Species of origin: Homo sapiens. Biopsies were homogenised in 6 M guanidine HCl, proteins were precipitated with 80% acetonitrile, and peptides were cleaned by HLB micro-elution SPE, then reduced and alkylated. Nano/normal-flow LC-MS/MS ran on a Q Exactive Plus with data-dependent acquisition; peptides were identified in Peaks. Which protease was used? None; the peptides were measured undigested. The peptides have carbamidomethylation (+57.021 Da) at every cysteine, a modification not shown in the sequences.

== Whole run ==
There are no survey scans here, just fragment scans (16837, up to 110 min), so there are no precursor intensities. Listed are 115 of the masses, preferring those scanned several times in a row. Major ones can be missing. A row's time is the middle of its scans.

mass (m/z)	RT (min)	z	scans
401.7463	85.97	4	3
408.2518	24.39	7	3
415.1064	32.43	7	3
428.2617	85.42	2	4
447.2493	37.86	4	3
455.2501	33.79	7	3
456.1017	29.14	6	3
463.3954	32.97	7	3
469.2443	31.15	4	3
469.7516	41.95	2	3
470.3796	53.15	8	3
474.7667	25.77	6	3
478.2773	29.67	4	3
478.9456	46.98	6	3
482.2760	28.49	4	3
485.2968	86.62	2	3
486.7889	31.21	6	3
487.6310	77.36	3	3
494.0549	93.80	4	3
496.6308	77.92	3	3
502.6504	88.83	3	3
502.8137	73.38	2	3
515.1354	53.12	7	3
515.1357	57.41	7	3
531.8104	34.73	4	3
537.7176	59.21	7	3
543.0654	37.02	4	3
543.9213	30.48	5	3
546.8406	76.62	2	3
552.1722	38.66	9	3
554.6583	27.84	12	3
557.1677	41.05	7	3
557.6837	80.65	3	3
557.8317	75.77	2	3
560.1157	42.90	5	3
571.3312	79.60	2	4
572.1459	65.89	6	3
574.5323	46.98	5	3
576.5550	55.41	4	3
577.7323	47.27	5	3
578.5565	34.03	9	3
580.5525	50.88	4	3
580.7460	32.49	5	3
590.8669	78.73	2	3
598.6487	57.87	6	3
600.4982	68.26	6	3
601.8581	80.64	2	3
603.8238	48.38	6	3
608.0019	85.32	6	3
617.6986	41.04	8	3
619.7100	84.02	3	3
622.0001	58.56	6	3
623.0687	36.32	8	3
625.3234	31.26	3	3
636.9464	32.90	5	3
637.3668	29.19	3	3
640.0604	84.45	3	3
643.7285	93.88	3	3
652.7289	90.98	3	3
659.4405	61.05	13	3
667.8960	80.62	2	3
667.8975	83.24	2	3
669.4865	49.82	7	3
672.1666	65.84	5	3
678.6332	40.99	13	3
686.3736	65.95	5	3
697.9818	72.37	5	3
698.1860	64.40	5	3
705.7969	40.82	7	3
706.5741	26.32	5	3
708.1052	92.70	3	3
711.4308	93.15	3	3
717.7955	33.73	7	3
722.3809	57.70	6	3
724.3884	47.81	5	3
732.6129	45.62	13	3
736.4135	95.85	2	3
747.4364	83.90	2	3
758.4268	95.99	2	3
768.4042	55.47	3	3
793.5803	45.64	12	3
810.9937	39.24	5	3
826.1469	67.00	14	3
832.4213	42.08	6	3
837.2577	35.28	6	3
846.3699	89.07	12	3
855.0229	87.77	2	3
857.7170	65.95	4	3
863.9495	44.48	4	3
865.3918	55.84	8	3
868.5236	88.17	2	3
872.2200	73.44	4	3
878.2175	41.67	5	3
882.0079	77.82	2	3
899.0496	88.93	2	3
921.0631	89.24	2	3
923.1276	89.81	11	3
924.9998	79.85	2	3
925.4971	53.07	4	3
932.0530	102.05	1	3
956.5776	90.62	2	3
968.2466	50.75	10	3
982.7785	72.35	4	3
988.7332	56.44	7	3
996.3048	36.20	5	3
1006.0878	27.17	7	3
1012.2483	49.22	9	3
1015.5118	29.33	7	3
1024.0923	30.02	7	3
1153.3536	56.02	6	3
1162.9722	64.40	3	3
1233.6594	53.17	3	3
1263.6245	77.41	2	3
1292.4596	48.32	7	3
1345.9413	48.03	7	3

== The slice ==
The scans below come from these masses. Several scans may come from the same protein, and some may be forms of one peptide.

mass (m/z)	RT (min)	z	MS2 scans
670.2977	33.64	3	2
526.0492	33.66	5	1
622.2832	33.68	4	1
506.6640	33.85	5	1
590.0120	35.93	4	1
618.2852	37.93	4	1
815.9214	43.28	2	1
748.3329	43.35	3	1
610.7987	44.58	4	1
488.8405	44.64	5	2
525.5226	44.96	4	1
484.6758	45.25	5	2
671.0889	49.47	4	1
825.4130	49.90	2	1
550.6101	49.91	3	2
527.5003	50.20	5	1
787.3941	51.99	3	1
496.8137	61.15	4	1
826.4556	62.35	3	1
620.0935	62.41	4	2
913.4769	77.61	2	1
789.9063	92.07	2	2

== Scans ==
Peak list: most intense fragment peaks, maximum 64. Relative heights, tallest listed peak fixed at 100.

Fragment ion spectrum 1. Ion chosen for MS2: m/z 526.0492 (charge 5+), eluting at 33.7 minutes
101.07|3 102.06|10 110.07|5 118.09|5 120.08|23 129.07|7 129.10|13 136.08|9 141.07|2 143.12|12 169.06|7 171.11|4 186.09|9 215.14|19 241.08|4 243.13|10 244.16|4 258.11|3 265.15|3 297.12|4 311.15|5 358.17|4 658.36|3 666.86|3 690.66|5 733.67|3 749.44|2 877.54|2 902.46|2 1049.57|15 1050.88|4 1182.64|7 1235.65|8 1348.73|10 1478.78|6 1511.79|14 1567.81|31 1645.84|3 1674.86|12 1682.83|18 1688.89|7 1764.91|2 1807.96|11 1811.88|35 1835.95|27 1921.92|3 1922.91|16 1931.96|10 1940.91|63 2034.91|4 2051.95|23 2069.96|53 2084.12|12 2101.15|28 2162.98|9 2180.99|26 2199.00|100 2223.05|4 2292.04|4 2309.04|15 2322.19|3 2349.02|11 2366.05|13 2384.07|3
Possible identities:
  LEGQEEEEDNRDSSMKLSFRAR: good, 90%
Protein: Chromogranin-A (CHGA, P10645)
Annotation: 102.06 = Imm-E, 120.08 = Imm-F, 186.09 = int(GQ), 215.14 = a(2), 243.13 = b(2), 258.11 = int(QE), 690.66 = y(17)³⁺, 733.67 = y(18)³⁺, 749.44 = y(6), 877.54 = y(7), 1182.64 = y(10), 1567.81 = y(13), 1682.83 = y(14), 1811.88 = y(15), 1922.91 = y(16)-H2O, 1940.91 = y(16), 2051.95 = y(17)-H2O, 2069.96 = y(17), 2180.99 = y(18)-H2O, 2199.00 = y(18), 2309.04 = y(19)-H2O, 2366.05 = y(20)-H2O, 2384.07 = y(20)

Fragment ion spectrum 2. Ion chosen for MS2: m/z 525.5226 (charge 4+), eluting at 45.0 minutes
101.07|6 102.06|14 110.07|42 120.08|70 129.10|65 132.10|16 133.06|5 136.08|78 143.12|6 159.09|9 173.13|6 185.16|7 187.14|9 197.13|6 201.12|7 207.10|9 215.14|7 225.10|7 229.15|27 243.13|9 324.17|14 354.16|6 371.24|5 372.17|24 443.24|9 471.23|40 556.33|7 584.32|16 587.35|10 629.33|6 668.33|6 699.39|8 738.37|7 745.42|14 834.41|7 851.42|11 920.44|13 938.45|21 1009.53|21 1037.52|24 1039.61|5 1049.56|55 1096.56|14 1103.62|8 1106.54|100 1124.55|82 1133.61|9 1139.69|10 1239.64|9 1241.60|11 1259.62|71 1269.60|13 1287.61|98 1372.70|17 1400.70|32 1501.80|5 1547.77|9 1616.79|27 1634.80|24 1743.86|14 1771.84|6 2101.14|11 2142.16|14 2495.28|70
Possible identities:
  RRTHNGESVSYLFSHVPL: firm, 99%
Protein: Ribose-phosphate pyrophosphokinase 1 (PRPS1, P60891) (or a close relative)
Annotation: 102.06 = Imm-E, 110.07 = Imm-H, 120.08 = Imm-F, 132.10 = y(1), 136.08 = Imm-Y, 197.13 = int(VP), 225.10 = int(SH), 229.15 = y(2), 324.17 = int(SHV), 354.16 = int(FSH-H2O), 372.17 = int(FSH), 471.23 = int(FSHV), 699.39 = y(6), 834.41 = y(15)-H2O²⁺, 851.42 = b(7), 920.44 = b(8)-H2O, 938.45 = b(8), 1009.53 = a(9), 1037.52 = b(9), 1096.56 = a(10), 1106.54 = b(10)-H2O, 1124.55 = b(10), 1259.62 = a(11), 1269.60 = b(11)-H2O, 1287.61 = b(11), 1372.70 = a(12), 1400.70 = b(12), 1547.77 = b(13), 1616.79 = b(14)-H2O, 1634.80 = b(14), 1743.86 = a(15), 1771.84 = b(15)

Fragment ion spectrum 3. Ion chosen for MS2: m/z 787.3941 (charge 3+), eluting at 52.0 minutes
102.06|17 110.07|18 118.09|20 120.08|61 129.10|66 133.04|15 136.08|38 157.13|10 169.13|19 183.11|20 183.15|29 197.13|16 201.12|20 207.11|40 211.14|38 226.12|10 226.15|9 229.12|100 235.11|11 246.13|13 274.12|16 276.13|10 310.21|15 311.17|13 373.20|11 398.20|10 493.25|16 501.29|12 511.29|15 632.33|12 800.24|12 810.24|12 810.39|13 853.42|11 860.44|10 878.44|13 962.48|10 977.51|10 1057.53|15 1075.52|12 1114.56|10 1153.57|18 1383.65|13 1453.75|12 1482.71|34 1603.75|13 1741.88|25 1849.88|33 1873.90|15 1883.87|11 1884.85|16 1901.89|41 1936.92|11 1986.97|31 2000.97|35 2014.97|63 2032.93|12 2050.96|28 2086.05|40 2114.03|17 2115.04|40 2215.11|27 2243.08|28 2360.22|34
Possible identities:
  LPVNSPMNKGDTEVMKCIVEV: firm, 99%
Protein: Chromogranin-A (CHGA, P10645)
Annotation: 102.06 = Imm-E, 118.09 = y(1), 133.04 = Imm-C(cam), 169.13 = int(PV-CO), 183.15 = a(2), 197.13 = int(PV), 211.14 = b(2), 229.12 = y(2)-H2O, 246.13 = int(CI-CO), 274.12 = int(CI), 310.21 = b(3), 311.17 = int(PVN), 398.20 = int(PVNS), 501.29 = int(KCIV), 511.29 = b(5), 853.42 = b(8), 860.44 = y(7)-H2O, 878.44 = y(7), 977.51 = y(8), 1057.53 = b(19)²⁺, 1075.52 = y(19)²⁺, 1153.57 = b(11), 1383.65 = b(13), 1482.71 = b(14), 1741.88 = b(16), 1849.88 = y(16), 1873.90 = a(17), 1883.87 = b(17)-H2O, 1884.85 = b(17)-NH3, 1901.89 = b(17), 1936.92 = y(17), 1986.97 = a(18), 2014.97 = b(18), 2032.93 = y(18)-H2O, 2050.96 = y(18), 2086.05 = a(19), 2114.03 = b(19), 2115.04 = b(19) 13C, 2243.08 = b(20)

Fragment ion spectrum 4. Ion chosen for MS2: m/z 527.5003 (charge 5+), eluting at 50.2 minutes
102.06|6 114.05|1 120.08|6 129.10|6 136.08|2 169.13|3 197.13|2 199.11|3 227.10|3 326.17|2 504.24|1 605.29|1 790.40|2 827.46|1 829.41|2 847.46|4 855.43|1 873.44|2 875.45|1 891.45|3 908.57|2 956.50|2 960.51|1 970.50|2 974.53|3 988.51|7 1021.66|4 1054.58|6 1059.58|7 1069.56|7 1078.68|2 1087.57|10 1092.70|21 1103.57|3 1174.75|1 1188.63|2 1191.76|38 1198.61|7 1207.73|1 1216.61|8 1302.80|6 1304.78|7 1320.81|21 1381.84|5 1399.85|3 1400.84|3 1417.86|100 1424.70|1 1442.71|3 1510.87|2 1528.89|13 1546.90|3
Possible identities:
  [Acetyl]-AFKDTGKTPVEPEVAIHRIRITL: firm, 99%
Protein: Small ribosomal subunit protein uS10 (RPS20, P60866)
Annotation: 102.06 = Imm-E, 114.05 = b(1), 120.08 = Imm-F, 169.13 = int(PV-CO), 197.13 = int(PV), 199.11 = int(TP), 227.10 = int(EP), 326.17 = int(PVE), 504.24 = b(4), 605.29 = b(5), 790.40 = b(7), 873.44 = b(8)-H2O, 891.45 = b(8), 908.57 = y(7), 960.51 = a(9), 970.50 = b(9)-H2O, 988.51 = b(9), 1021.66 = y(8), 1059.58 = a(10), 1069.56 = b(10)-H2O, 1087.57 = b(10), 1092.70 = y(9), 1174.75 = y(10)-NH3, 1191.76 = y(10), 1198.61 = b(11)-H2O, 1216.61 = b(11), 1302.80 = y(11)-H2O, 1320.81 = y(11), 1399.85 = y(12)-H2O, 1400.84 = y(12)-NH3, 1417.86 = y(12), 1424.70 = b(13)-H2O, 1442.71 = b(13), 1528.89 = y(13)-H2O, 1546.90 = y(13)

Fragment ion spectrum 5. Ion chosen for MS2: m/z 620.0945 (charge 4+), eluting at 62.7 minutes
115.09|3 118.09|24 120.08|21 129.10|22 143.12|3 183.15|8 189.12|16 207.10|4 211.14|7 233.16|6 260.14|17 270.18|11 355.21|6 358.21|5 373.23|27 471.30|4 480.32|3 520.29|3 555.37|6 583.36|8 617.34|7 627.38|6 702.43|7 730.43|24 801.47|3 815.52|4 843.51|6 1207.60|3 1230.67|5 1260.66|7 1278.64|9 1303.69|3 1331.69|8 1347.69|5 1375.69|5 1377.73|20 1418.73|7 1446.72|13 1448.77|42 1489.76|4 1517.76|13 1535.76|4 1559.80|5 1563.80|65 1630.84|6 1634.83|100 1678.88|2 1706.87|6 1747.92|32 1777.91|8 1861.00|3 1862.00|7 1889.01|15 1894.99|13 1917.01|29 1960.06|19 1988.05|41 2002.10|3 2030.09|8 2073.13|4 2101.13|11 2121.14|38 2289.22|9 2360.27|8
Possible identities:
  MKLPIFIADAFTARAFRGNPAAV: firm, 99%
Protein: Phenazine biosynthesis-like domain-containing protein (PBLD, P30039)
Annotation: 118.09 = y(1), 120.08 = Imm-F, 183.15 = int(LP-CO), 189.12 = y(2), 211.14 = int(LP), 260.14 = b(2), 355.21 = b(3)-H2O, 358.21 = int(PIF), 373.23 = b(3), 471.30 = int(LPIF), 555.37 = a(5), 583.36 = b(5), 702.43 = a(6), 730.43 = b(6), 815.52 = a(7), 843.51 = b(7), 1230.67 = y(12), 1331.69 = b(12)-NH3, 1377.73 = y(13), 1448.77 = y(14), 1563.80 = y(15), 1634.83 = y(16), 1747.92 = y(17), 1894.99 = y(18), 2121.14 = b(19), 2289.22 = b(21), 2360.27 = b(22)

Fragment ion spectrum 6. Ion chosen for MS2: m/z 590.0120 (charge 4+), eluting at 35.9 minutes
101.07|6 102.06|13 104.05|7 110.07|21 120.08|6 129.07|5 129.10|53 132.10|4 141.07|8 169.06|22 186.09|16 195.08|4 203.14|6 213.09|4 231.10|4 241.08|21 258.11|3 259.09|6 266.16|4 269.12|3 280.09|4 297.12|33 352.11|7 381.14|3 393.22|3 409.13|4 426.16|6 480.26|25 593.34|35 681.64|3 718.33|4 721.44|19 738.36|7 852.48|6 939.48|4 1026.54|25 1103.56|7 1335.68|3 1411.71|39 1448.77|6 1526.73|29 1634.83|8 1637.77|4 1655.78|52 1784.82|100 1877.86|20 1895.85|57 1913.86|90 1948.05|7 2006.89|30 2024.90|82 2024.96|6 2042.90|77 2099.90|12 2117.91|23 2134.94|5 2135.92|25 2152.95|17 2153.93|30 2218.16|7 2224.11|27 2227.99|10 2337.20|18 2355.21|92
Possible identities:
  EGQEEEEDNRDSSMKLSFRA: firm, 99%
Protein: Chromogranin-A (CHGA, P10645)
Annotation: 102.06 = a(1), 104.05 = Imm-M, 120.08 = Imm-F, 169.06 = b(2)-H2O, 186.09 = int(GQ), 231.10 = int(EE-CO), 241.08 = int(EE-H2O), 258.11 = int(QE), 259.09 = int(EE), 297.12 = b(3)-H2O, 393.22 = y(3), 426.16 = b(4)-H2O, 480.26 = y(4), 593.34 = y(5), 681.64 = y(17)³⁺, 721.44 = y(6), 852.48 = y(7), 1026.54 = y(9), 1411.71 = y(12), 1526.73 = y(13), 1637.77 = y(14)-H2O, 1655.78 = y(14), 1784.82 = y(15), 1895.85 = y(16)-H2O, 1913.86 = y(16), 2024.90 = y(17)-H2O, 2042.90 = y(17), 2152.95 = y(18)-H2O, 2153.93 = y(18)-NH3, 2227.99 = y(19)
Likely also present: HKSEVAHRFKDLGEENFKAL, 4+, precursor 589.56. Ions: 132.10 = y(1), 203.14 = y(2), 266.16 = b(2), 1335.68 = b(11), 1448.77 = b(12), 1634.83 = b(14), 2218.16 = y(19), 2224.11 = b(19)

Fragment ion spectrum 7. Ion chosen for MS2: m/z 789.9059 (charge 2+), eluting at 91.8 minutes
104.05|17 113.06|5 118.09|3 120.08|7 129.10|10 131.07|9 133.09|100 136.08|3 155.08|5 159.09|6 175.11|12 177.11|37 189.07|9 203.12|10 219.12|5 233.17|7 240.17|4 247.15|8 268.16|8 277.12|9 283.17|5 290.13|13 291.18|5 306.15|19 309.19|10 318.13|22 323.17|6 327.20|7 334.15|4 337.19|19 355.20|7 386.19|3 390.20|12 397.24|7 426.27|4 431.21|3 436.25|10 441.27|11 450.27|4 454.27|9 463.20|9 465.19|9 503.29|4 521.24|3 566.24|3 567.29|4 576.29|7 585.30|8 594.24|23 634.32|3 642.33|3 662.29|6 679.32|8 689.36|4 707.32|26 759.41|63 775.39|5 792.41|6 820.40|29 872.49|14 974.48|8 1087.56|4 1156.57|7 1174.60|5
Possible identities:
  MWFEILPGLSVMGV: firm, 99%
Protein: NADH dehydrogenase [ubiquinone] 1 alpha subcomplex subunit 1 (NDUFA1, O15239)
Annotation: 104.05 = Imm-M, 118.09 = y(1), 120.08 = Imm-F, 155.08 = int(PG), 159.09 = Imm-W, 175.11 = y(2), 189.07 = int(MG), 268.16 = int(LPG), 277.12 = int(FE), 290.13 = a(2), 306.15 = y(3), 318.13 = b(2), 334.15 = int(WF), 355.20 = int(PGLS), 390.20 = int(FEI), 454.27 = int(PGLSV), 463.20 = int(WFE), 465.19 = b(3), 503.29 = int(FEIL), 566.24 = a(4), 585.30 = int(PGLSVM), 594.24 = b(4), 679.32 = a(5), 707.32 = b(5), 759.41 = y(8), 792.41 = a(6), 820.40 = b(6), 872.49 = y(9), 974.48 = b(8), 1087.56 = b(9), 1156.57 = b(10)-H2O, 1174.60 = b(10)

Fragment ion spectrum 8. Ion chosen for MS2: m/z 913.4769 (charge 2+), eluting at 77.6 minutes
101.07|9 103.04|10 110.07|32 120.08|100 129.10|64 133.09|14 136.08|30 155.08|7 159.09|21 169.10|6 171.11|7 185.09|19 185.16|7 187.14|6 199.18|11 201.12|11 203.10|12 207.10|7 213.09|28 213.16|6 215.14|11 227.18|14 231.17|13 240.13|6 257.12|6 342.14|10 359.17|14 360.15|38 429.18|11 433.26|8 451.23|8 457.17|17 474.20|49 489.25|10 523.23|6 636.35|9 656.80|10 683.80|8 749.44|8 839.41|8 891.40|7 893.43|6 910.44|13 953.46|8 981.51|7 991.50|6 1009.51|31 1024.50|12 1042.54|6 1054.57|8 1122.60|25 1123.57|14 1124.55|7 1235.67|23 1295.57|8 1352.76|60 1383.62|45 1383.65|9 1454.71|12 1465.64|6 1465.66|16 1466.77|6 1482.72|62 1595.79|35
Possible identities:
  DPFNPFELTNHAVLLV: good, 90%
Protein: Dipeptidyl peptidase 1 (CTSC, P53634)
Annotation: 110.07 = Imm-H, 120.08 = Imm-F, 171.11 = int(AV), 185.09 = a(2), 187.14 = int(LT-CO), 199.18 = int(LL-CO), 213.09 = b(2), 213.16 = y(2)-H2O, 215.14 = int(LT), 227.18 = int(LL), 231.17 = y(2), 342.14 = b(3)-H2O, 359.17 = int(PFN), 360.15 = b(3), 457.17 = b(4)-NH3, 474.20 = b(4), 656.80 = b(11)²⁺, 683.80 = b(12)-NH3²⁺, 1295.57 = b(11)-NH3, 1352.76 = y(12), 1383.62 = b(12), 1454.71 = a(13), 1465.66 = b(13)-NH3, 1482.72 = b(13), 1595.79 = b(14)

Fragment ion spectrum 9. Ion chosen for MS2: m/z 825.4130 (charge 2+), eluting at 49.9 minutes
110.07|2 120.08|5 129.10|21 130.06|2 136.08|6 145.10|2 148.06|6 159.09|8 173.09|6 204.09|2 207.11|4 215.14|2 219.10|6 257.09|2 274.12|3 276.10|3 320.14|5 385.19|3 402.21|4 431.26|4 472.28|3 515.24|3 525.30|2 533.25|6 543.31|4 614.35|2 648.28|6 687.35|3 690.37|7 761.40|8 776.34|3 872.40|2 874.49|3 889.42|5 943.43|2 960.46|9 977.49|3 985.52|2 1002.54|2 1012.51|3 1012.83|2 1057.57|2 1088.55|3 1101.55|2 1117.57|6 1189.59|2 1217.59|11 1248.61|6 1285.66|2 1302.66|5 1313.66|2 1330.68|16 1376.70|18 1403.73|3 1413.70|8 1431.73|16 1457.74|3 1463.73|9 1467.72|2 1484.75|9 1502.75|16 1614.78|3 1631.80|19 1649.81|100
Possible identities:
  WSKMDQLAKELTAE: firm, 99%
Protein: Chromogranin-A (CHGA, P10645)
Annotation: 145.10 = int(TA-CO), 148.06 = y(1), 159.09 = Imm-W, 173.09 = int(TA), 215.14 = int(LT), 219.10 = y(2), 274.12 = b(2), 320.14 = y(3), 385.19 = b(3)-NH3, 402.21 = b(3), 472.28 = int(KELT), 515.24 = b(4)-H2O, 533.25 = b(4), 648.28 = b(5), 690.37 = y(6), 761.40 = y(7), 776.34 = b(6), 872.40 = b(7)-NH3, 874.49 = y(8), 889.42 = b(7), 943.43 = b(8)-NH3, 960.46 = b(8), 985.52 = y(9)-NH3, 1002.54 = y(9), 1088.55 = b(9), 1117.57 = y(10), 1217.59 = b(10), 1248.61 = y(11), 1313.66 = b(11)-NH3, 1330.68 = b(11), 1376.70 = y(12), 1403.73 = a(12), 1431.73 = b(12), 1463.73 = y(13), 1484.75 = b(13)-H2O, 1649.81 = precursor

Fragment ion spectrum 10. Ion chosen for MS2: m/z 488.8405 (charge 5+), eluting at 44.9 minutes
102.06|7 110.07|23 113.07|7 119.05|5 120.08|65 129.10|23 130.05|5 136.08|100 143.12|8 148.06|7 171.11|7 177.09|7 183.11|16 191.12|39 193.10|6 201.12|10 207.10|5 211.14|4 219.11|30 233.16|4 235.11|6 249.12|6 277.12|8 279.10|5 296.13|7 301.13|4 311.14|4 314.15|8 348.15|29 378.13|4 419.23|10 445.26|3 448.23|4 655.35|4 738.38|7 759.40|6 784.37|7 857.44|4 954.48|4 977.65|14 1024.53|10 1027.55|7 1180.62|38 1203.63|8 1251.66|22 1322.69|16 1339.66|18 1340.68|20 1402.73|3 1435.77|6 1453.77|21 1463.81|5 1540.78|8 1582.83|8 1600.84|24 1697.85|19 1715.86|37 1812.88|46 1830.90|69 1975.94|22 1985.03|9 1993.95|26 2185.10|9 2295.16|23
Possible identities:
  AFEVYDDFLHYKKGIYHHTG: firm, 99%
Protein: Dipeptidyl peptidase 1 (CTSC, P53634)
Annotation: 102.06 = Imm-E, 110.07 = Imm-H, 120.08 = Imm-F, 136.08 = Imm-Y, 143.12 = int(GI-CO), 171.11 = int(GI), 177.09 = y(2), 191.12 = a(2), 219.11 = b(2), 249.12 = int(FE-CO), 277.12 = int(FE), 279.10 = int(YD), 296.13 = y(3)-H2O, 301.13 = int(HY), 314.15 = y(3), 348.15 = b(3), 378.13 = int(DDF), 784.37 = y(7), 1203.63 = y(10), 1322.69 = y(11)-H2O, 1340.68 = y(11), 1435.77 = y(12)-H2O, 1453.77 = y(12), 1582.83 = y(13)-H2O, 1600.84 = y(13), 1697.85 = y(14)-H2O, 1715.86 = y(14), 1812.88 = y(15)-H2O, 1830.90 = y(15), 1975.94 = y(16)-H2O, 1993.95 = y(16)

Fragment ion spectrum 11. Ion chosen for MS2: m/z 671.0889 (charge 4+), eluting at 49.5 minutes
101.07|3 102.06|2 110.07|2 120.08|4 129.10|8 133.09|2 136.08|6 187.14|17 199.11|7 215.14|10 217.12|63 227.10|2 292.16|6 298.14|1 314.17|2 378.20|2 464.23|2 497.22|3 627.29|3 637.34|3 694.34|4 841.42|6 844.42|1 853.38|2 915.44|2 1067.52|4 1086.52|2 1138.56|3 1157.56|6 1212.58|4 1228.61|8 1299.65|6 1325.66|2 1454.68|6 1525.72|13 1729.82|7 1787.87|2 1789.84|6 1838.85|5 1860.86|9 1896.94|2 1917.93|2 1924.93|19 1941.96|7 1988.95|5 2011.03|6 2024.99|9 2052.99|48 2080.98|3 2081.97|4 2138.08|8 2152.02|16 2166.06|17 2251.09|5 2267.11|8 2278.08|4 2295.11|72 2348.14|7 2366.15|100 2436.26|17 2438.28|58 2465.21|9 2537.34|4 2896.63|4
Possible identities:
  TLYKMGFPEAASSFRTHQIEAVPT: firm, 99%
Protein: Sterol carrier protein 2 (SCP2, P22307)
Annotation: 101.07 = Imm-Q, 102.06 = y(1)-H2O, 110.07 = Imm-H, 120.08 = Imm-F, 136.08 = Imm-Y, 187.14 = a(2), 199.11 = y(2)-H2O, 215.14 = b(2), 217.12 = y(2), 227.10 = int(PE), 292.16 = int(YK), 298.14 = int(PEA), 314.17 = int(IEA), 378.20 = b(3), 464.23 = int(KMGF), 637.34 = b(5), 841.42 = b(7), 1067.52 = b(9), 1138.56 = b(10), 1787.87 = b(16), 1896.94 = a(17), 1924.93 = b(17), 2024.99 = a(18), 2052.99 = b(18), 2138.08 = a(19), 2166.06 = b(19), 2267.11 = a(20), 2278.08 = b(20)-NH3, 2295.11 = b(20), 2348.14 = b(21)-H2O, 2366.15 = b(21), 2465.21 = b(22)

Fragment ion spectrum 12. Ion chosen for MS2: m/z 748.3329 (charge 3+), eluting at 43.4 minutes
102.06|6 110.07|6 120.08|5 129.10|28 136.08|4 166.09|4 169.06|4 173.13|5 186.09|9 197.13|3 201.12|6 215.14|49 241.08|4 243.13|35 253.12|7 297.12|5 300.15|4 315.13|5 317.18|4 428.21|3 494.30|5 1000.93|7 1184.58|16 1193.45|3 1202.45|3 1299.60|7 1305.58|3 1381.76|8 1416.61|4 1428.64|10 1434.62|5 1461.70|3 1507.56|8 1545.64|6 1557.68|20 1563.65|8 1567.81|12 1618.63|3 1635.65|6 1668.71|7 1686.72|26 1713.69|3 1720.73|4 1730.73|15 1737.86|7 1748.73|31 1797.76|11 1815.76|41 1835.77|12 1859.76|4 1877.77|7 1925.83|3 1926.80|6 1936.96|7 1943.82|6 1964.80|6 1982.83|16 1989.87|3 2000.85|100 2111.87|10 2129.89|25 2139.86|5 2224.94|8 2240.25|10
Against scan 1, the neutral mass is about 383.23 Da lighter. Recurring here: scan 1's b(2). Shifted by that mass: that scan's y(7) to 494.30 (y(4) here), y(13) to 1184.58 (y(10) here), y(14) to 1299.60 (y(11) here), y(15) to 1428.64 (y(12) here), y(16) to 1557.68 (y(13) here).
Possible identities:
  LEGQEEEEDNRDSSMKLSF: firm, 99%
Protein: Chromogranin-A (CHGA, P10645)
Annotation: 102.06 = Imm-E, 120.08 = Imm-F, 166.09 = y(1), 173.13 = int(LS-CO), 186.09 = int(GQ), 201.12 = int(LS), 215.14 = a(2), 243.13 = b(2), 253.12 = y(2), 297.12 = int(EGQ-H2O), 300.15 = b(3), 315.13 = int(EGQ), 428.21 = b(4), 494.30 = y(4), 1000.93 = y(17)²⁺, 1184.58 = y(10), 1299.60 = y(11), 1428.64 = y(12), 1557.68 = y(13), 1618.63 = b(14), 1668.71 = y(14)-H2O, 1686.72 = y(14), 1797.76 = y(15)-H2O, 1815.76 = y(15), 1859.76 = b(16)-H2O, 1877.77 = b(16), 1925.83 = y(16)-H2O, 1926.80 = y(16)-NH3, 1943.82 = y(16), 1982.83 = y(17)-H2O, 2000.85 = y(17), 2111.87 = y(18)-H2O, 2129.89 = y(18)

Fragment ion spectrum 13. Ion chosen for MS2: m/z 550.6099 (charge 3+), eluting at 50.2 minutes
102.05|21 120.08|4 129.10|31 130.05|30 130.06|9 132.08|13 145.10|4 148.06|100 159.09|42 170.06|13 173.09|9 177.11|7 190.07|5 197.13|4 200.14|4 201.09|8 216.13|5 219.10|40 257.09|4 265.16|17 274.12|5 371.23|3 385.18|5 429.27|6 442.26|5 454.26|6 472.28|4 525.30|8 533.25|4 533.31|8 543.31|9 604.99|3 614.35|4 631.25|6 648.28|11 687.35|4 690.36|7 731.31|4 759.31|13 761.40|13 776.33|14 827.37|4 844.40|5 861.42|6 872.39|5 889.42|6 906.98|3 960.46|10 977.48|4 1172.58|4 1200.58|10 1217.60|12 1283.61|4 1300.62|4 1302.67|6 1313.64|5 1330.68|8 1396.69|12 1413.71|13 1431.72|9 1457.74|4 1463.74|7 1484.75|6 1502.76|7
The same neutral mass as scan 9, at another charge and at about the same time. The peaks in common include scan 9's b(10), b(11), b(12), y(1), y(2), y(6), y(7) and y(13).
Possible identities:
  WSKMDQLAKELTAE: firm, 99%
Protein: Chromogranin-A (CHGA, P10645)
Annotation: 102.05 = Imm-E, 130.05 = y(1)-H2O, 145.10 = int(TA-CO), 148.06 = y(1), 159.09 = Imm-W, 173.09 = int(TA), 200.14 = int(AK), 201.09 = y(2)-H2O, 216.13 = int(SK), 219.10 = y(2), 274.12 = b(2), 371.23 = int(KEL), 385.18 = b(3)-NH3, 442.26 = int(LAKE), 533.25 = b(4), 631.25 = b(5)-NH3, 648.28 = b(5), 690.36 = y(6), 759.31 = b(6)-NH3, 761.40 = y(7), 776.33 = b(6), 861.42 = a(7), 872.39 = b(7)-NH3, 889.42 = b(7), 960.46 = b(8), 1200.58 = b(10)-NH3, 1217.60 = b(10), 1313.64 = b(11)-NH3, 1330.68 = b(11), 1413.71 = b(12)-H2O, 1431.72 = b(12), 1463.74 = y(13), 1484.75 = b(13)-H2O, 1502.76 = b(13)

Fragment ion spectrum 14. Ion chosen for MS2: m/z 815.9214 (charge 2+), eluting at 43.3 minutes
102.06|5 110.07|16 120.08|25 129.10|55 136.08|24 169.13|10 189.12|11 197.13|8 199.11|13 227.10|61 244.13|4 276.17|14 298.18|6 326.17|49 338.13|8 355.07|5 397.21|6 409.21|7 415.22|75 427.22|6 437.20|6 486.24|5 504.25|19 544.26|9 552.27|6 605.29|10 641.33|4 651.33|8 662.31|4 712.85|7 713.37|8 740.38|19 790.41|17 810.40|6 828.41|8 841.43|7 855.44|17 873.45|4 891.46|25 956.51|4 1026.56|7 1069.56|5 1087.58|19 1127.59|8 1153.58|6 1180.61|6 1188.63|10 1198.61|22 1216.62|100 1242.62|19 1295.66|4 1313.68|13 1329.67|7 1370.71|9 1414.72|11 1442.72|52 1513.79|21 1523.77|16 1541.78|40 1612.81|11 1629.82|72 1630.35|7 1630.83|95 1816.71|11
Compared with scan 4, this peptide measures about 1002.64 Da lighter. The peaks in common include that scan's b(4), b(5), b(7), b(8), b(10), b(11) and b(13). Moved by the same mass: scan 4's y(10) to 189.12 (y(2) here), y(12) to 415.22 (y(4) here), y(13) to 544.26 (y(5) here).
Possible identities:
  [Acetyl]-AFKDTGKTPVEPEVA: firm, 99%
Protein: Small ribosomal subunit protein uS10 (RPS20, P60866)
Annotation: 102.06 = Imm-E, 120.08 = Imm-F, 169.13 = int(PV-CO), 189.12 = y(2), 197.13 = int(PV), 199.11 = int(TP), 227.10 = int(EP), 244.13 = int(KD), 276.17 = int(FK), 298.18 = int(TPV), 326.17 = int(PVE), 397.21 = y(4)-H2O, 415.22 = y(4), 427.22 = int(TPVE), 486.24 = b(4)-H2O, 504.25 = b(4), 544.26 = y(5), 605.29 = b(5), 651.33 = int(PVEPEV), 662.31 = b(6), 712.85 = b(13)-H2O²⁺, 740.38 = y(7), 790.41 = b(7), 841.43 = y(8), 873.45 = b(8)-H2O, 891.46 = b(8), 1069.56 = b(10)-H2O, 1087.58 = b(10), 1127.59 = y(11), 1188.63 = a(11), 1198.61 = b(11)-H2O, 1216.62 = b(11), 1242.62 = y(12), 1295.66 = b(12)-H2O, 1313.68 = b(12), 1370.71 = y(13), 1414.72 = a(13), 1442.72 = b(13), 1513.79 = a(14), 1523.77 = b(14)-H2O, 1541.78 = b(14), 1630.83 = precursor

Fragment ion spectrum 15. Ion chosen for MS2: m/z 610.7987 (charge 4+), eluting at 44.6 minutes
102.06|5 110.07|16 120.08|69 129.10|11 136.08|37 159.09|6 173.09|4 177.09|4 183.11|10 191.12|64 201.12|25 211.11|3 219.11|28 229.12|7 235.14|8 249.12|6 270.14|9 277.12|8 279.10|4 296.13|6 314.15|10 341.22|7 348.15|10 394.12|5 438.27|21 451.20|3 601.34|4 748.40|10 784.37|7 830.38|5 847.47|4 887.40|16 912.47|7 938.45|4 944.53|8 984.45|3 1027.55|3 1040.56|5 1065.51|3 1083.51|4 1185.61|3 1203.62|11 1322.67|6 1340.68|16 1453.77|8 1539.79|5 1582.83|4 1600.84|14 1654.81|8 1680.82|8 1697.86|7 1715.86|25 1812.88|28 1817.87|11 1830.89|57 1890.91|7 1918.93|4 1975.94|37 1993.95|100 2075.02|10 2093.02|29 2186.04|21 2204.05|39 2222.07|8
The same neutral mass as scan 10, in a different charge state and at about the same time. Recurring here: scan 10's y(7), y(10), y(11), y(12), y(13), y(14), y(15) and y(16).
Possible identities:
  AFEVYDDFLHYKKGIYHHTG: firm, 99%
Protein: Dipeptidyl peptidase 1 (CTSC, P53634)
Annotation: 102.06 = Imm-E, 110.07 = Imm-H, 120.08 = Imm-F, 136.08 = Imm-Y, 177.09 = y(2), 191.12 = a(2), 201.12 = int(EV-CO), 211.11 = int(EV-H2O), 219.11 = b(2), 229.12 = int(EV), 249.12 = int(FE-CO), 277.12 = int(FE), 279.10 = int(YD), 296.13 = y(3)-H2O, 314.15 = y(3), 348.15 = b(3), 394.12 = int(YDD), 451.20 = y(4), 784.37 = y(7), 912.47 = y(8), 1040.56 = y(9), 1185.61 = y(10)-H2O, 1203.62 = y(10), 1322.67 = y(11)-H2O, 1340.68 = y(11), 1453.77 = y(12), 1582.83 = y(13)-H2O, 1600.84 = y(13), 1697.86 = y(14)-H2O, 1715.86 = y(14), 1812.88 = y(15)-H2O, 1830.89 = y(15), 1975.94 = y(16)-H2O, 1993.95 = y(16), 2075.02 = y(17)-H2O, 2093.02 = y(17), 2204.05 = y(18)-H2O, 2222.07 = y(18)

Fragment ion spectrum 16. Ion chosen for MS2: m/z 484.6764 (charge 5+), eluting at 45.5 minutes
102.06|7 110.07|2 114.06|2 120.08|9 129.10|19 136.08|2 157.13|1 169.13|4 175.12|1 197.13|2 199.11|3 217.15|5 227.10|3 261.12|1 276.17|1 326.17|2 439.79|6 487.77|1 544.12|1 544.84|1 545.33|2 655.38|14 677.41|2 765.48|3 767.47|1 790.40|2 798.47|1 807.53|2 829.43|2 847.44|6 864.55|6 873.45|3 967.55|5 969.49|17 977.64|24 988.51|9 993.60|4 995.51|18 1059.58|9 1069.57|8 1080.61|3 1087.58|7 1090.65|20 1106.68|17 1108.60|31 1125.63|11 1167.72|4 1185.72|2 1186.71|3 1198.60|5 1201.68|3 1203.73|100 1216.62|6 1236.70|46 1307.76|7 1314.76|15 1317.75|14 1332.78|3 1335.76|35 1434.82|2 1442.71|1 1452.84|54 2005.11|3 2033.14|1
Against scan 4, this peptide measures about 214.12 Da lighter. Shared peaks include that scan's b(1), b(9), b(10), b(11) and b(13). Moved by the same mass: that scan's y(8) to 807.53 (y(6) here), y(10) to 977.64 (y(8) here), y(11) to 1106.68 (y(9) here), y(12) to 1203.73 (y(10) here), y(13) to 1332.78 (y(11) here).
Possible identities:
  [Acetyl]-AFKDTGKTPVEPEVAIHRIRI: firm, 99%
Protein: Small ribosomal subunit protein uS10 (RPS20, P60866)
Annotation: 102.06 = Imm-E, 110.07 = Imm-H, 114.06 = b(1), 120.08 = Imm-F, 261.12 = b(2), 326.17 = int(PVE), 439.79 = y(7)²⁺, 544.84 = y(9)-H2O²⁺, 545.33 = y(9)-NH3²⁺, 807.53 = y(6), 873.45 = b(8)-H2O, 977.64 = y(8), 988.51 = b(9), 1059.58 = a(10), 1069.57 = b(10)-H2O, 1087.58 = b(10), 1106.68 = y(9), 1185.72 = y(10)-H2O, 1186.71 = y(10)-NH3, 1198.60 = b(11)-H2O, 1203.73 = y(10), 1216.62 = b(11), 1314.76 = y(11)-H2O, 1332.78 = y(11), 1442.71 = b(13)

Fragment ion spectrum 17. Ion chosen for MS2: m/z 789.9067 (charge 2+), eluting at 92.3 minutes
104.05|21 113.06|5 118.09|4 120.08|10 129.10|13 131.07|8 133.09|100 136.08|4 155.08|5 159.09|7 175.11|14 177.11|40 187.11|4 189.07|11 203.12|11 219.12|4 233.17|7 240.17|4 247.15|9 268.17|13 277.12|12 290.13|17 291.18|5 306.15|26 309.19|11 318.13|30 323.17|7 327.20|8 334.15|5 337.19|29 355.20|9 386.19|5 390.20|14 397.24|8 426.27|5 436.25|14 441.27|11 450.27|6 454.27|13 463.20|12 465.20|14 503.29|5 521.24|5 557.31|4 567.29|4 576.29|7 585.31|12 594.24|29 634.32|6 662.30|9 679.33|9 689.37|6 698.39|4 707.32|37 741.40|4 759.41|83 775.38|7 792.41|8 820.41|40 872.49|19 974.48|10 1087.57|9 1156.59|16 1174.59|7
Same precursor as scan 7. The peaks in common include that scan's b(8), b(9), b(10), y(1), y(2), y(3), y(8) and y(9).
Possible identities:
  MWFEILPGLSVMGV: firm, 99%
Protein: NADH dehydrogenase [ubiquinone] 1 alpha subcomplex subunit 1 (NDUFA1, O15239)
Annotation: 104.05 = Imm-M, 118.09 = y(1), 120.08 = Imm-F, 155.08 = int(PG), 159.09 = Imm-W, 175.11 = y(2), 187.11 = int(SV), 189.07 = int(MG), 268.17 = int(LPG), 277.12 = int(FE), 290.13 = a(2), 306.15 = y(3), 318.13 = b(2), 334.15 = int(WF), 355.20 = int(PGLS), 390.20 = int(FEI), 454.27 = int(PGLSV), 463.20 = int(WFE), 465.20 = b(3), 503.29 = int(FEIL), 585.31 = int(PGLSVM), 594.24 = b(4), 679.33 = a(5), 707.32 = b(5), 741.40 = y(8)-H2O, 759.41 = y(8), 792.41 = a(6), 820.41 = b(6), 872.49 = y(9), 974.48 = b(8), 1087.57 = b(9), 1156.59 = b(10)-H2O, 1174.59 = b(10)

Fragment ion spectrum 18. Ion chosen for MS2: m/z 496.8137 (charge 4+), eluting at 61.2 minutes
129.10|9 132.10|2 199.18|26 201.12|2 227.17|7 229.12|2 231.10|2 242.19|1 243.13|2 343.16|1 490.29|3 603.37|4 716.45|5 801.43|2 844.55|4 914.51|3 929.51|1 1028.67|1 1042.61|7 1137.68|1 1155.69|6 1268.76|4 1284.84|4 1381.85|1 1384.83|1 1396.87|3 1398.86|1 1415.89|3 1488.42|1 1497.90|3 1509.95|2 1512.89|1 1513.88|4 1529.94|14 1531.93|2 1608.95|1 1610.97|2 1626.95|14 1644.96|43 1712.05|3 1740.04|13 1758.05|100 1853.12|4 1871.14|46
Possible identities:
  LLLDNMKKALKLLKTEL: firm, 99%
Protein: Anterior gradient protein 2 homolog (AGR2, O95994)
Annotation: 132.10 = y(1), 199.18 = a(2), 201.12 = int(LD-CO), 227.17 = b(2), 229.12 = int(LD), 231.10 = int(TE), 242.19 = int(LK), 243.13 = y(2)-H2O, 343.16 = int(LDN), 490.29 = y(4), 603.37 = y(5), 716.45 = y(6), 844.55 = y(7), 1028.67 = y(9), 1268.76 = b(11), 1284.84 = y(11), 1381.85 = b(12), 1398.86 = y(12)-NH3, 1415.89 = y(12), 1512.89 = y(13)-NH3, 1529.94 = y(13), 1626.95 = y(14)-H2O, 1644.96 = y(14), 1740.04 = y(15)-H2O, 1758.05 = y(15), 1853.12 = b(16), 1871.14 = y(16)

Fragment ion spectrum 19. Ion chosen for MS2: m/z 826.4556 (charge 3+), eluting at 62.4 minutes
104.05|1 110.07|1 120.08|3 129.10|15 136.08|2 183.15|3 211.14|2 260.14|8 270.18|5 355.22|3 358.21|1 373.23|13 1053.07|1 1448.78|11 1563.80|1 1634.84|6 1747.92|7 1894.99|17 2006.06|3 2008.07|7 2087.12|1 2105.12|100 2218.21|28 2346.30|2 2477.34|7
Same neutral mass as scan 5, at another charge and at about the same time. Shared peaks include that scan's b(2), b(3), y(14), y(15), y(16), y(17) and y(18).
Possible identities:
  MKLPIFIADAFTARAFRGNPAAV: good, 90%
Protein: Phenazine biosynthesis-like domain-containing protein (PBLD, P30039)
Annotation: 104.05 = Imm-M, 120.08 = Imm-F, 183.15 = int(LP-CO), 211.14 = int(LP), 260.14 = b(2), 355.22 = b(3)-H2O, 358.21 = int(PIF), 373.23 = b(3), 1053.07 = y(20)²⁺, 1448.78 = y(14), 1563.80 = y(15), 1634.84 = y(16), 1747.92 = y(17), 1894.99 = y(18), 2008.07 = y(19), 2087.12 = y(20)-H2O, 2105.12 = y(20), 2218.21 = b(20), 2346.30 = y(22), 2477.34 = precursor

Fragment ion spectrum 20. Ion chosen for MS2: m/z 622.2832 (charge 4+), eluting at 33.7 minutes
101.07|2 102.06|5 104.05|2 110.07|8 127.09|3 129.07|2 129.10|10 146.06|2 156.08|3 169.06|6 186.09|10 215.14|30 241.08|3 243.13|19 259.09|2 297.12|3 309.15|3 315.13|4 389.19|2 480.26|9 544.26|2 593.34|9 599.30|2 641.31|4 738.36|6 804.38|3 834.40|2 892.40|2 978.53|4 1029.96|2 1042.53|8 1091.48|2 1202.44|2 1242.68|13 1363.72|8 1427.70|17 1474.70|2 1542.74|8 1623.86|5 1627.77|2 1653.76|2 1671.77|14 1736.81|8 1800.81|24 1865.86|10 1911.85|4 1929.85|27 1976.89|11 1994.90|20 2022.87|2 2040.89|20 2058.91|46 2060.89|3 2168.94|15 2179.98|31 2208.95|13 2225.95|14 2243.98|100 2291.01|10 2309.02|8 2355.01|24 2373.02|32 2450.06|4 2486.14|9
Against scan 1, the neutral mass is about 140.11 Da lighter. The peaks in common include scan 1's b(2). Moved by the same mass: scan 1's y(10) to 1042.53 (y(9) here), y(13) to 1427.70 (y(12) here), y(14) to 1542.74 (y(13) here), y(15) to 1671.77 (y(14) here), y(16) to 1800.81 (y(15) here).
Possible identities:
  LEGQEEEEDNRDSSM[Oxidation]KLSFRA: firm, 99%
Protein: Chromogranin-A (CHGA, P10645)
Annotation: 101.07 = Imm-Q, 102.06 = Imm-E, 104.05 = Imm-M, 186.09 = int(GQ), 215.14 = a(2), 241.08 = int(EE-H2O), 243.13 = b(2), 259.09 = int(EE), 297.12 = int(EGQ-H2O), 315.13 = int(EGQ), 480.26 = y(4), 593.34 = y(5), 892.40 = y(15)-NH3²⁺, 978.53 = y(9)-CH4SO, 1029.96 = y(17)²⁺, 1042.53 = y(9), 1427.70 = y(12), 1542.74 = y(13), 1653.76 = y(14)-H2O, 1671.77 = y(14), 1736.81 = y(15)-CH4SO, 1800.81 = y(15), 1865.86 = y(16)-CH4SO, 1911.85 = y(16)-H2O, 1929.85 = y(16), 1994.90 = y(17)-CH4SO, 2040.89 = y(17)-H2O, 2058.91 = y(17), 2168.94 = y(18)-H2O, 2179.98 = y(19)-CH4SO, 2225.95 = y(19)-H2O, 2243.98 = y(19), 2309.02 = y(20)-CH4SO, 2355.01 = y(20)-H2O, 2373.02 = y(20)

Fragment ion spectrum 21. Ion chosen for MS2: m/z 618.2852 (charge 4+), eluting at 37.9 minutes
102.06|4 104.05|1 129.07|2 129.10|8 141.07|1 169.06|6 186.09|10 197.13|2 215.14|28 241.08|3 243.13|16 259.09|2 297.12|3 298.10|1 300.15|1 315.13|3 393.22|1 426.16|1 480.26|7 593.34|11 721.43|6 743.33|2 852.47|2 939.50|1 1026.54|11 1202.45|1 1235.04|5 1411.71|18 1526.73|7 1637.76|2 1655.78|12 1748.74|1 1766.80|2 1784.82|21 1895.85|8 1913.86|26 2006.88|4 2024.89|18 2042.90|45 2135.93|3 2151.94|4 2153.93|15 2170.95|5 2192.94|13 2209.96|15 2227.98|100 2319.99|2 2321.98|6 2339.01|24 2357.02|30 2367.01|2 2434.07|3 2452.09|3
Relative to scan 20, the neutral mass is about 15.99 Da lighter. The peaks in common include scan 20's b(2), y(4) and y(5). Shifted by that mass: scan 20's y(9) to 1026.54, y(12) to 1411.71, y(13) to 1526.73, y(14) to 1655.78, y(15) to 1784.82.
Possible identities:
  LEGQEEEEDNRDSSMKLSFRA: firm, 99%
Protein: Chromogranin-A (CHGA, P10645)
Annotation: 102.06 = Imm-E, 104.05 = Imm-M, 186.09 = int(GQ), 215.14 = a(2), 241.08 = int(EE-H2O), 243.13 = b(2), 259.09 = int(EE), 297.12 = int(EGQ-H2O), 300.15 = b(3), 315.13 = int(EGQ), 393.22 = y(3), 480.26 = y(4), 593.34 = y(5), 721.43 = y(6), 743.33 = y(19)³⁺, 852.47 = y(7), 939.50 = y(8), 1026.54 = y(9), 1411.71 = y(12), 1526.73 = y(13), 1637.76 = y(14)-H2O, 1655.78 = y(14), 1766.80 = y(15)-H2O, 1784.82 = y(15), 1895.85 = y(16)-H2O, 1913.86 = y(16), 2024.89 = y(17)-H2O, 2042.90 = y(17), 2153.93 = y(18)-NH3, 2170.95 = y(18), 2209.96 = y(19)-H2O, 2227.98 = y(19), 2339.01 = y(20)-H2O, 2357.02 = y(20)

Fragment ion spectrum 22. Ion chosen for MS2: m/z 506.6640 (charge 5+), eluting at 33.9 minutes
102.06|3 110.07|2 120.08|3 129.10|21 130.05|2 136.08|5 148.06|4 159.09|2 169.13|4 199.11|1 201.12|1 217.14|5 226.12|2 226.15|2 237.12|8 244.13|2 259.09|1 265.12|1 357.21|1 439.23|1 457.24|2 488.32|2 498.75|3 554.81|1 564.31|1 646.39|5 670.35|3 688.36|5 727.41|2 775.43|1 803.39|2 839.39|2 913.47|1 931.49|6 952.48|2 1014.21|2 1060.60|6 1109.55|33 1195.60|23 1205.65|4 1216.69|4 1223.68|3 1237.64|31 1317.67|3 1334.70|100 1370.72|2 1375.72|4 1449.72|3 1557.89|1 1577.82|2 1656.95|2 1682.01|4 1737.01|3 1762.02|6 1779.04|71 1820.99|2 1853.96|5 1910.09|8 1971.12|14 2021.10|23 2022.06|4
Possible identities:
  TYKDPAYLKDPKVCNIRYRE: firm, 99%
Protein: Small ribosomal subunit protein bS18m (MRPS18C, Q9Y3D5)
Annotation: 102.06 = Imm-E, 130.05 = y(1)-H2O, 136.08 = Imm-Y, 148.06 = y(1), 226.15 = int(PK), 237.12 = a(2), 244.13 = int(KD), 265.12 = b(2), 357.21 = int(LKD), 564.31 = y(13)³⁺, 688.36 = b(17)³⁺, 839.39 = b(7), 952.48 = b(8), 1109.55 = y(8), 1195.60 = b(10), 1237.64 = y(9), 1317.67 = y(10)-NH3, 1334.70 = y(10), 1449.72 = y(11), 1577.82 = y(12), 1853.96 = y(14), 2022.06 = y(16)

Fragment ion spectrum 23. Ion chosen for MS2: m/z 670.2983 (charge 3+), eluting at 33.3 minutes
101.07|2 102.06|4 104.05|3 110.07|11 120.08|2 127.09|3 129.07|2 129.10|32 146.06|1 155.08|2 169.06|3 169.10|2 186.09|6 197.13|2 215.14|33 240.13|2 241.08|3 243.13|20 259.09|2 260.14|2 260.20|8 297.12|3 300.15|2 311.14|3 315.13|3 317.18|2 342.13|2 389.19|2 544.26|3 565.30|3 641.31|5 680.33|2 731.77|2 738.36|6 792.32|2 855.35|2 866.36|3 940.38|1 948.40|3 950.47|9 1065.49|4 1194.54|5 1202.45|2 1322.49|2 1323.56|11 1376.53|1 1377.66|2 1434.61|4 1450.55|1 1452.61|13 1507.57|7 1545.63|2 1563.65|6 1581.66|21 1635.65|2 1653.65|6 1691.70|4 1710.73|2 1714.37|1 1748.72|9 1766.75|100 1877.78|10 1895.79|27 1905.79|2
Relative to scan 12, the neutral mass is about 234.10 Da lighter. Recurring here: scan 12's b(2), b(3) and b(16). Moved by the same mass: scan 12's y(4) to 260.20 (y(2) here), y(10) to 950.47 (y(8) here), y(11) to 1065.49 (y(9) here), y(12) to 1194.54 (y(10) here), y(13) to 1323.56 (y(11) here).
Possible identities:
  LEGQEEEEDNRDSSMKL: firm, 99%
Protein: Chromogranin-A (CHGA, P10645)
Annotation: 102.06 = Imm-E, 104.05 = Imm-M, 186.09 = int(GQ), 215.14 = a(2), 241.08 = int(EE-H2O), 243.13 = b(2), 259.09 = int(EE), 260.14 = int(MK), 260.20 = y(2), 297.12 = int(EGQ-H2O), 300.15 = b(3), 315.13 = int(EGQ), 565.30 = y(5), 680.33 = y(6), 855.35 = y(14)²⁺, 948.40 = y(16)²⁺, 950.47 = y(8), 1065.49 = y(9), 1194.54 = y(10), 1323.56 = y(11), 1434.61 = y(12)-H2O, 1452.61 = y(12), 1563.65 = y(13)-H2O, 1581.66 = y(13), 1691.70 = y(14)-H2O, 1748.72 = y(15)-H2O, 1766.75 = y(15), 1877.78 = b(16), 1895.79 = y(16)

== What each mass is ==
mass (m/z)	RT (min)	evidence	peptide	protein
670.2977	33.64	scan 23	LEGQEEEEDNRDSSMKL	CHGA
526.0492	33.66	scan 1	LEGQEEEEDNRDSSMKLSFRAR	CHGA
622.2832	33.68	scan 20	LEGQEEEEDNRDSSM[Oxidation]KLSFRA	CHGA
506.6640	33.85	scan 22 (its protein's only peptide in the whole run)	TYKDPAYLKDPKVCNIRYRE	MRPS18C (rests on one peptide)
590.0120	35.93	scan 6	EGQEEEEDNRDSSMKLSFRA	CHGA
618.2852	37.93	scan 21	LEGQEEEEDNRDSSMKLSFRA	CHGA
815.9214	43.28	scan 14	[Acetyl]-AFKDTGKTPVEPEVA	RPS20
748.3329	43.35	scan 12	LEGQEEEEDNRDSSMKLSF	CHGA
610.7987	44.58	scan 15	AFEVYDDFLHYKKGIYHHTG	CTSC
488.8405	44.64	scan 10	AFEVYDDFLHYKKGIYHHTG	CTSC
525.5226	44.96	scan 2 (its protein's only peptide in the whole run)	RRTHNGESVSYLFSHVPL	PRPS1 (or a close relative) (rests on one peptide)
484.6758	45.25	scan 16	[Acetyl]-AFKDTGKTPVEPEVAIHRIRI	RPS20
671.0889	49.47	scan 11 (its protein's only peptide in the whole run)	TLYKMGFPEAASSFRTHQIEAVPT	SCP2 (rests on one peptide)
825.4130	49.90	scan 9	WSKMDQLAKELTAE	CHGA
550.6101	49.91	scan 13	WSKMDQLAKELTAE	CHGA
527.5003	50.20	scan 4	[Acetyl]-AFKDTGKTPVEPEVAIHRIRITL	RPS20
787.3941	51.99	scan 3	LPVNSPMNKGDTEVMKCIVEV	CHGA
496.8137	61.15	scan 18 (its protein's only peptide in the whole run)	LLLDNMKKALKLLKTEL	AGR2 (rests on one peptide)
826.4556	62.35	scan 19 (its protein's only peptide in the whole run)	MKLPIFIADAFTARAFRGNPAAV	PBLD (rests on one peptide)
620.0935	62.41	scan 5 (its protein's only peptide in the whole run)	MKLPIFIADAFTARAFRGNPAAV	PBLD (rests on one peptide)
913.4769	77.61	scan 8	DPFNPFELTNHAVLLV	CTSC
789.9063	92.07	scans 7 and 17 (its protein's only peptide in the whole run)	MWFEILPGLSVMGV	NDUFA1 (rests on one peptide)

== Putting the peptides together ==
- Scans 1, 3, 6, 9, 12, 13, 20, 21 and 23: 7 peptides of Chromogranin-A (CHGA, P10645). These scans cover residues 19-39, 342-355 and 358-379 of its 457 residues.
- Scans 4, 14 and 16: 3 peptides of Small ribosomal subunit protein uS10 (RPS20, P60866). These scans cover residues 2-24 of its 119 residues.
- Scans 8, 10 and 15: 2 peptides of Dipeptidyl peptidase 1 (CTSC, P53634). These scans cover residues 373-392 and 395-410 of its 463 residues.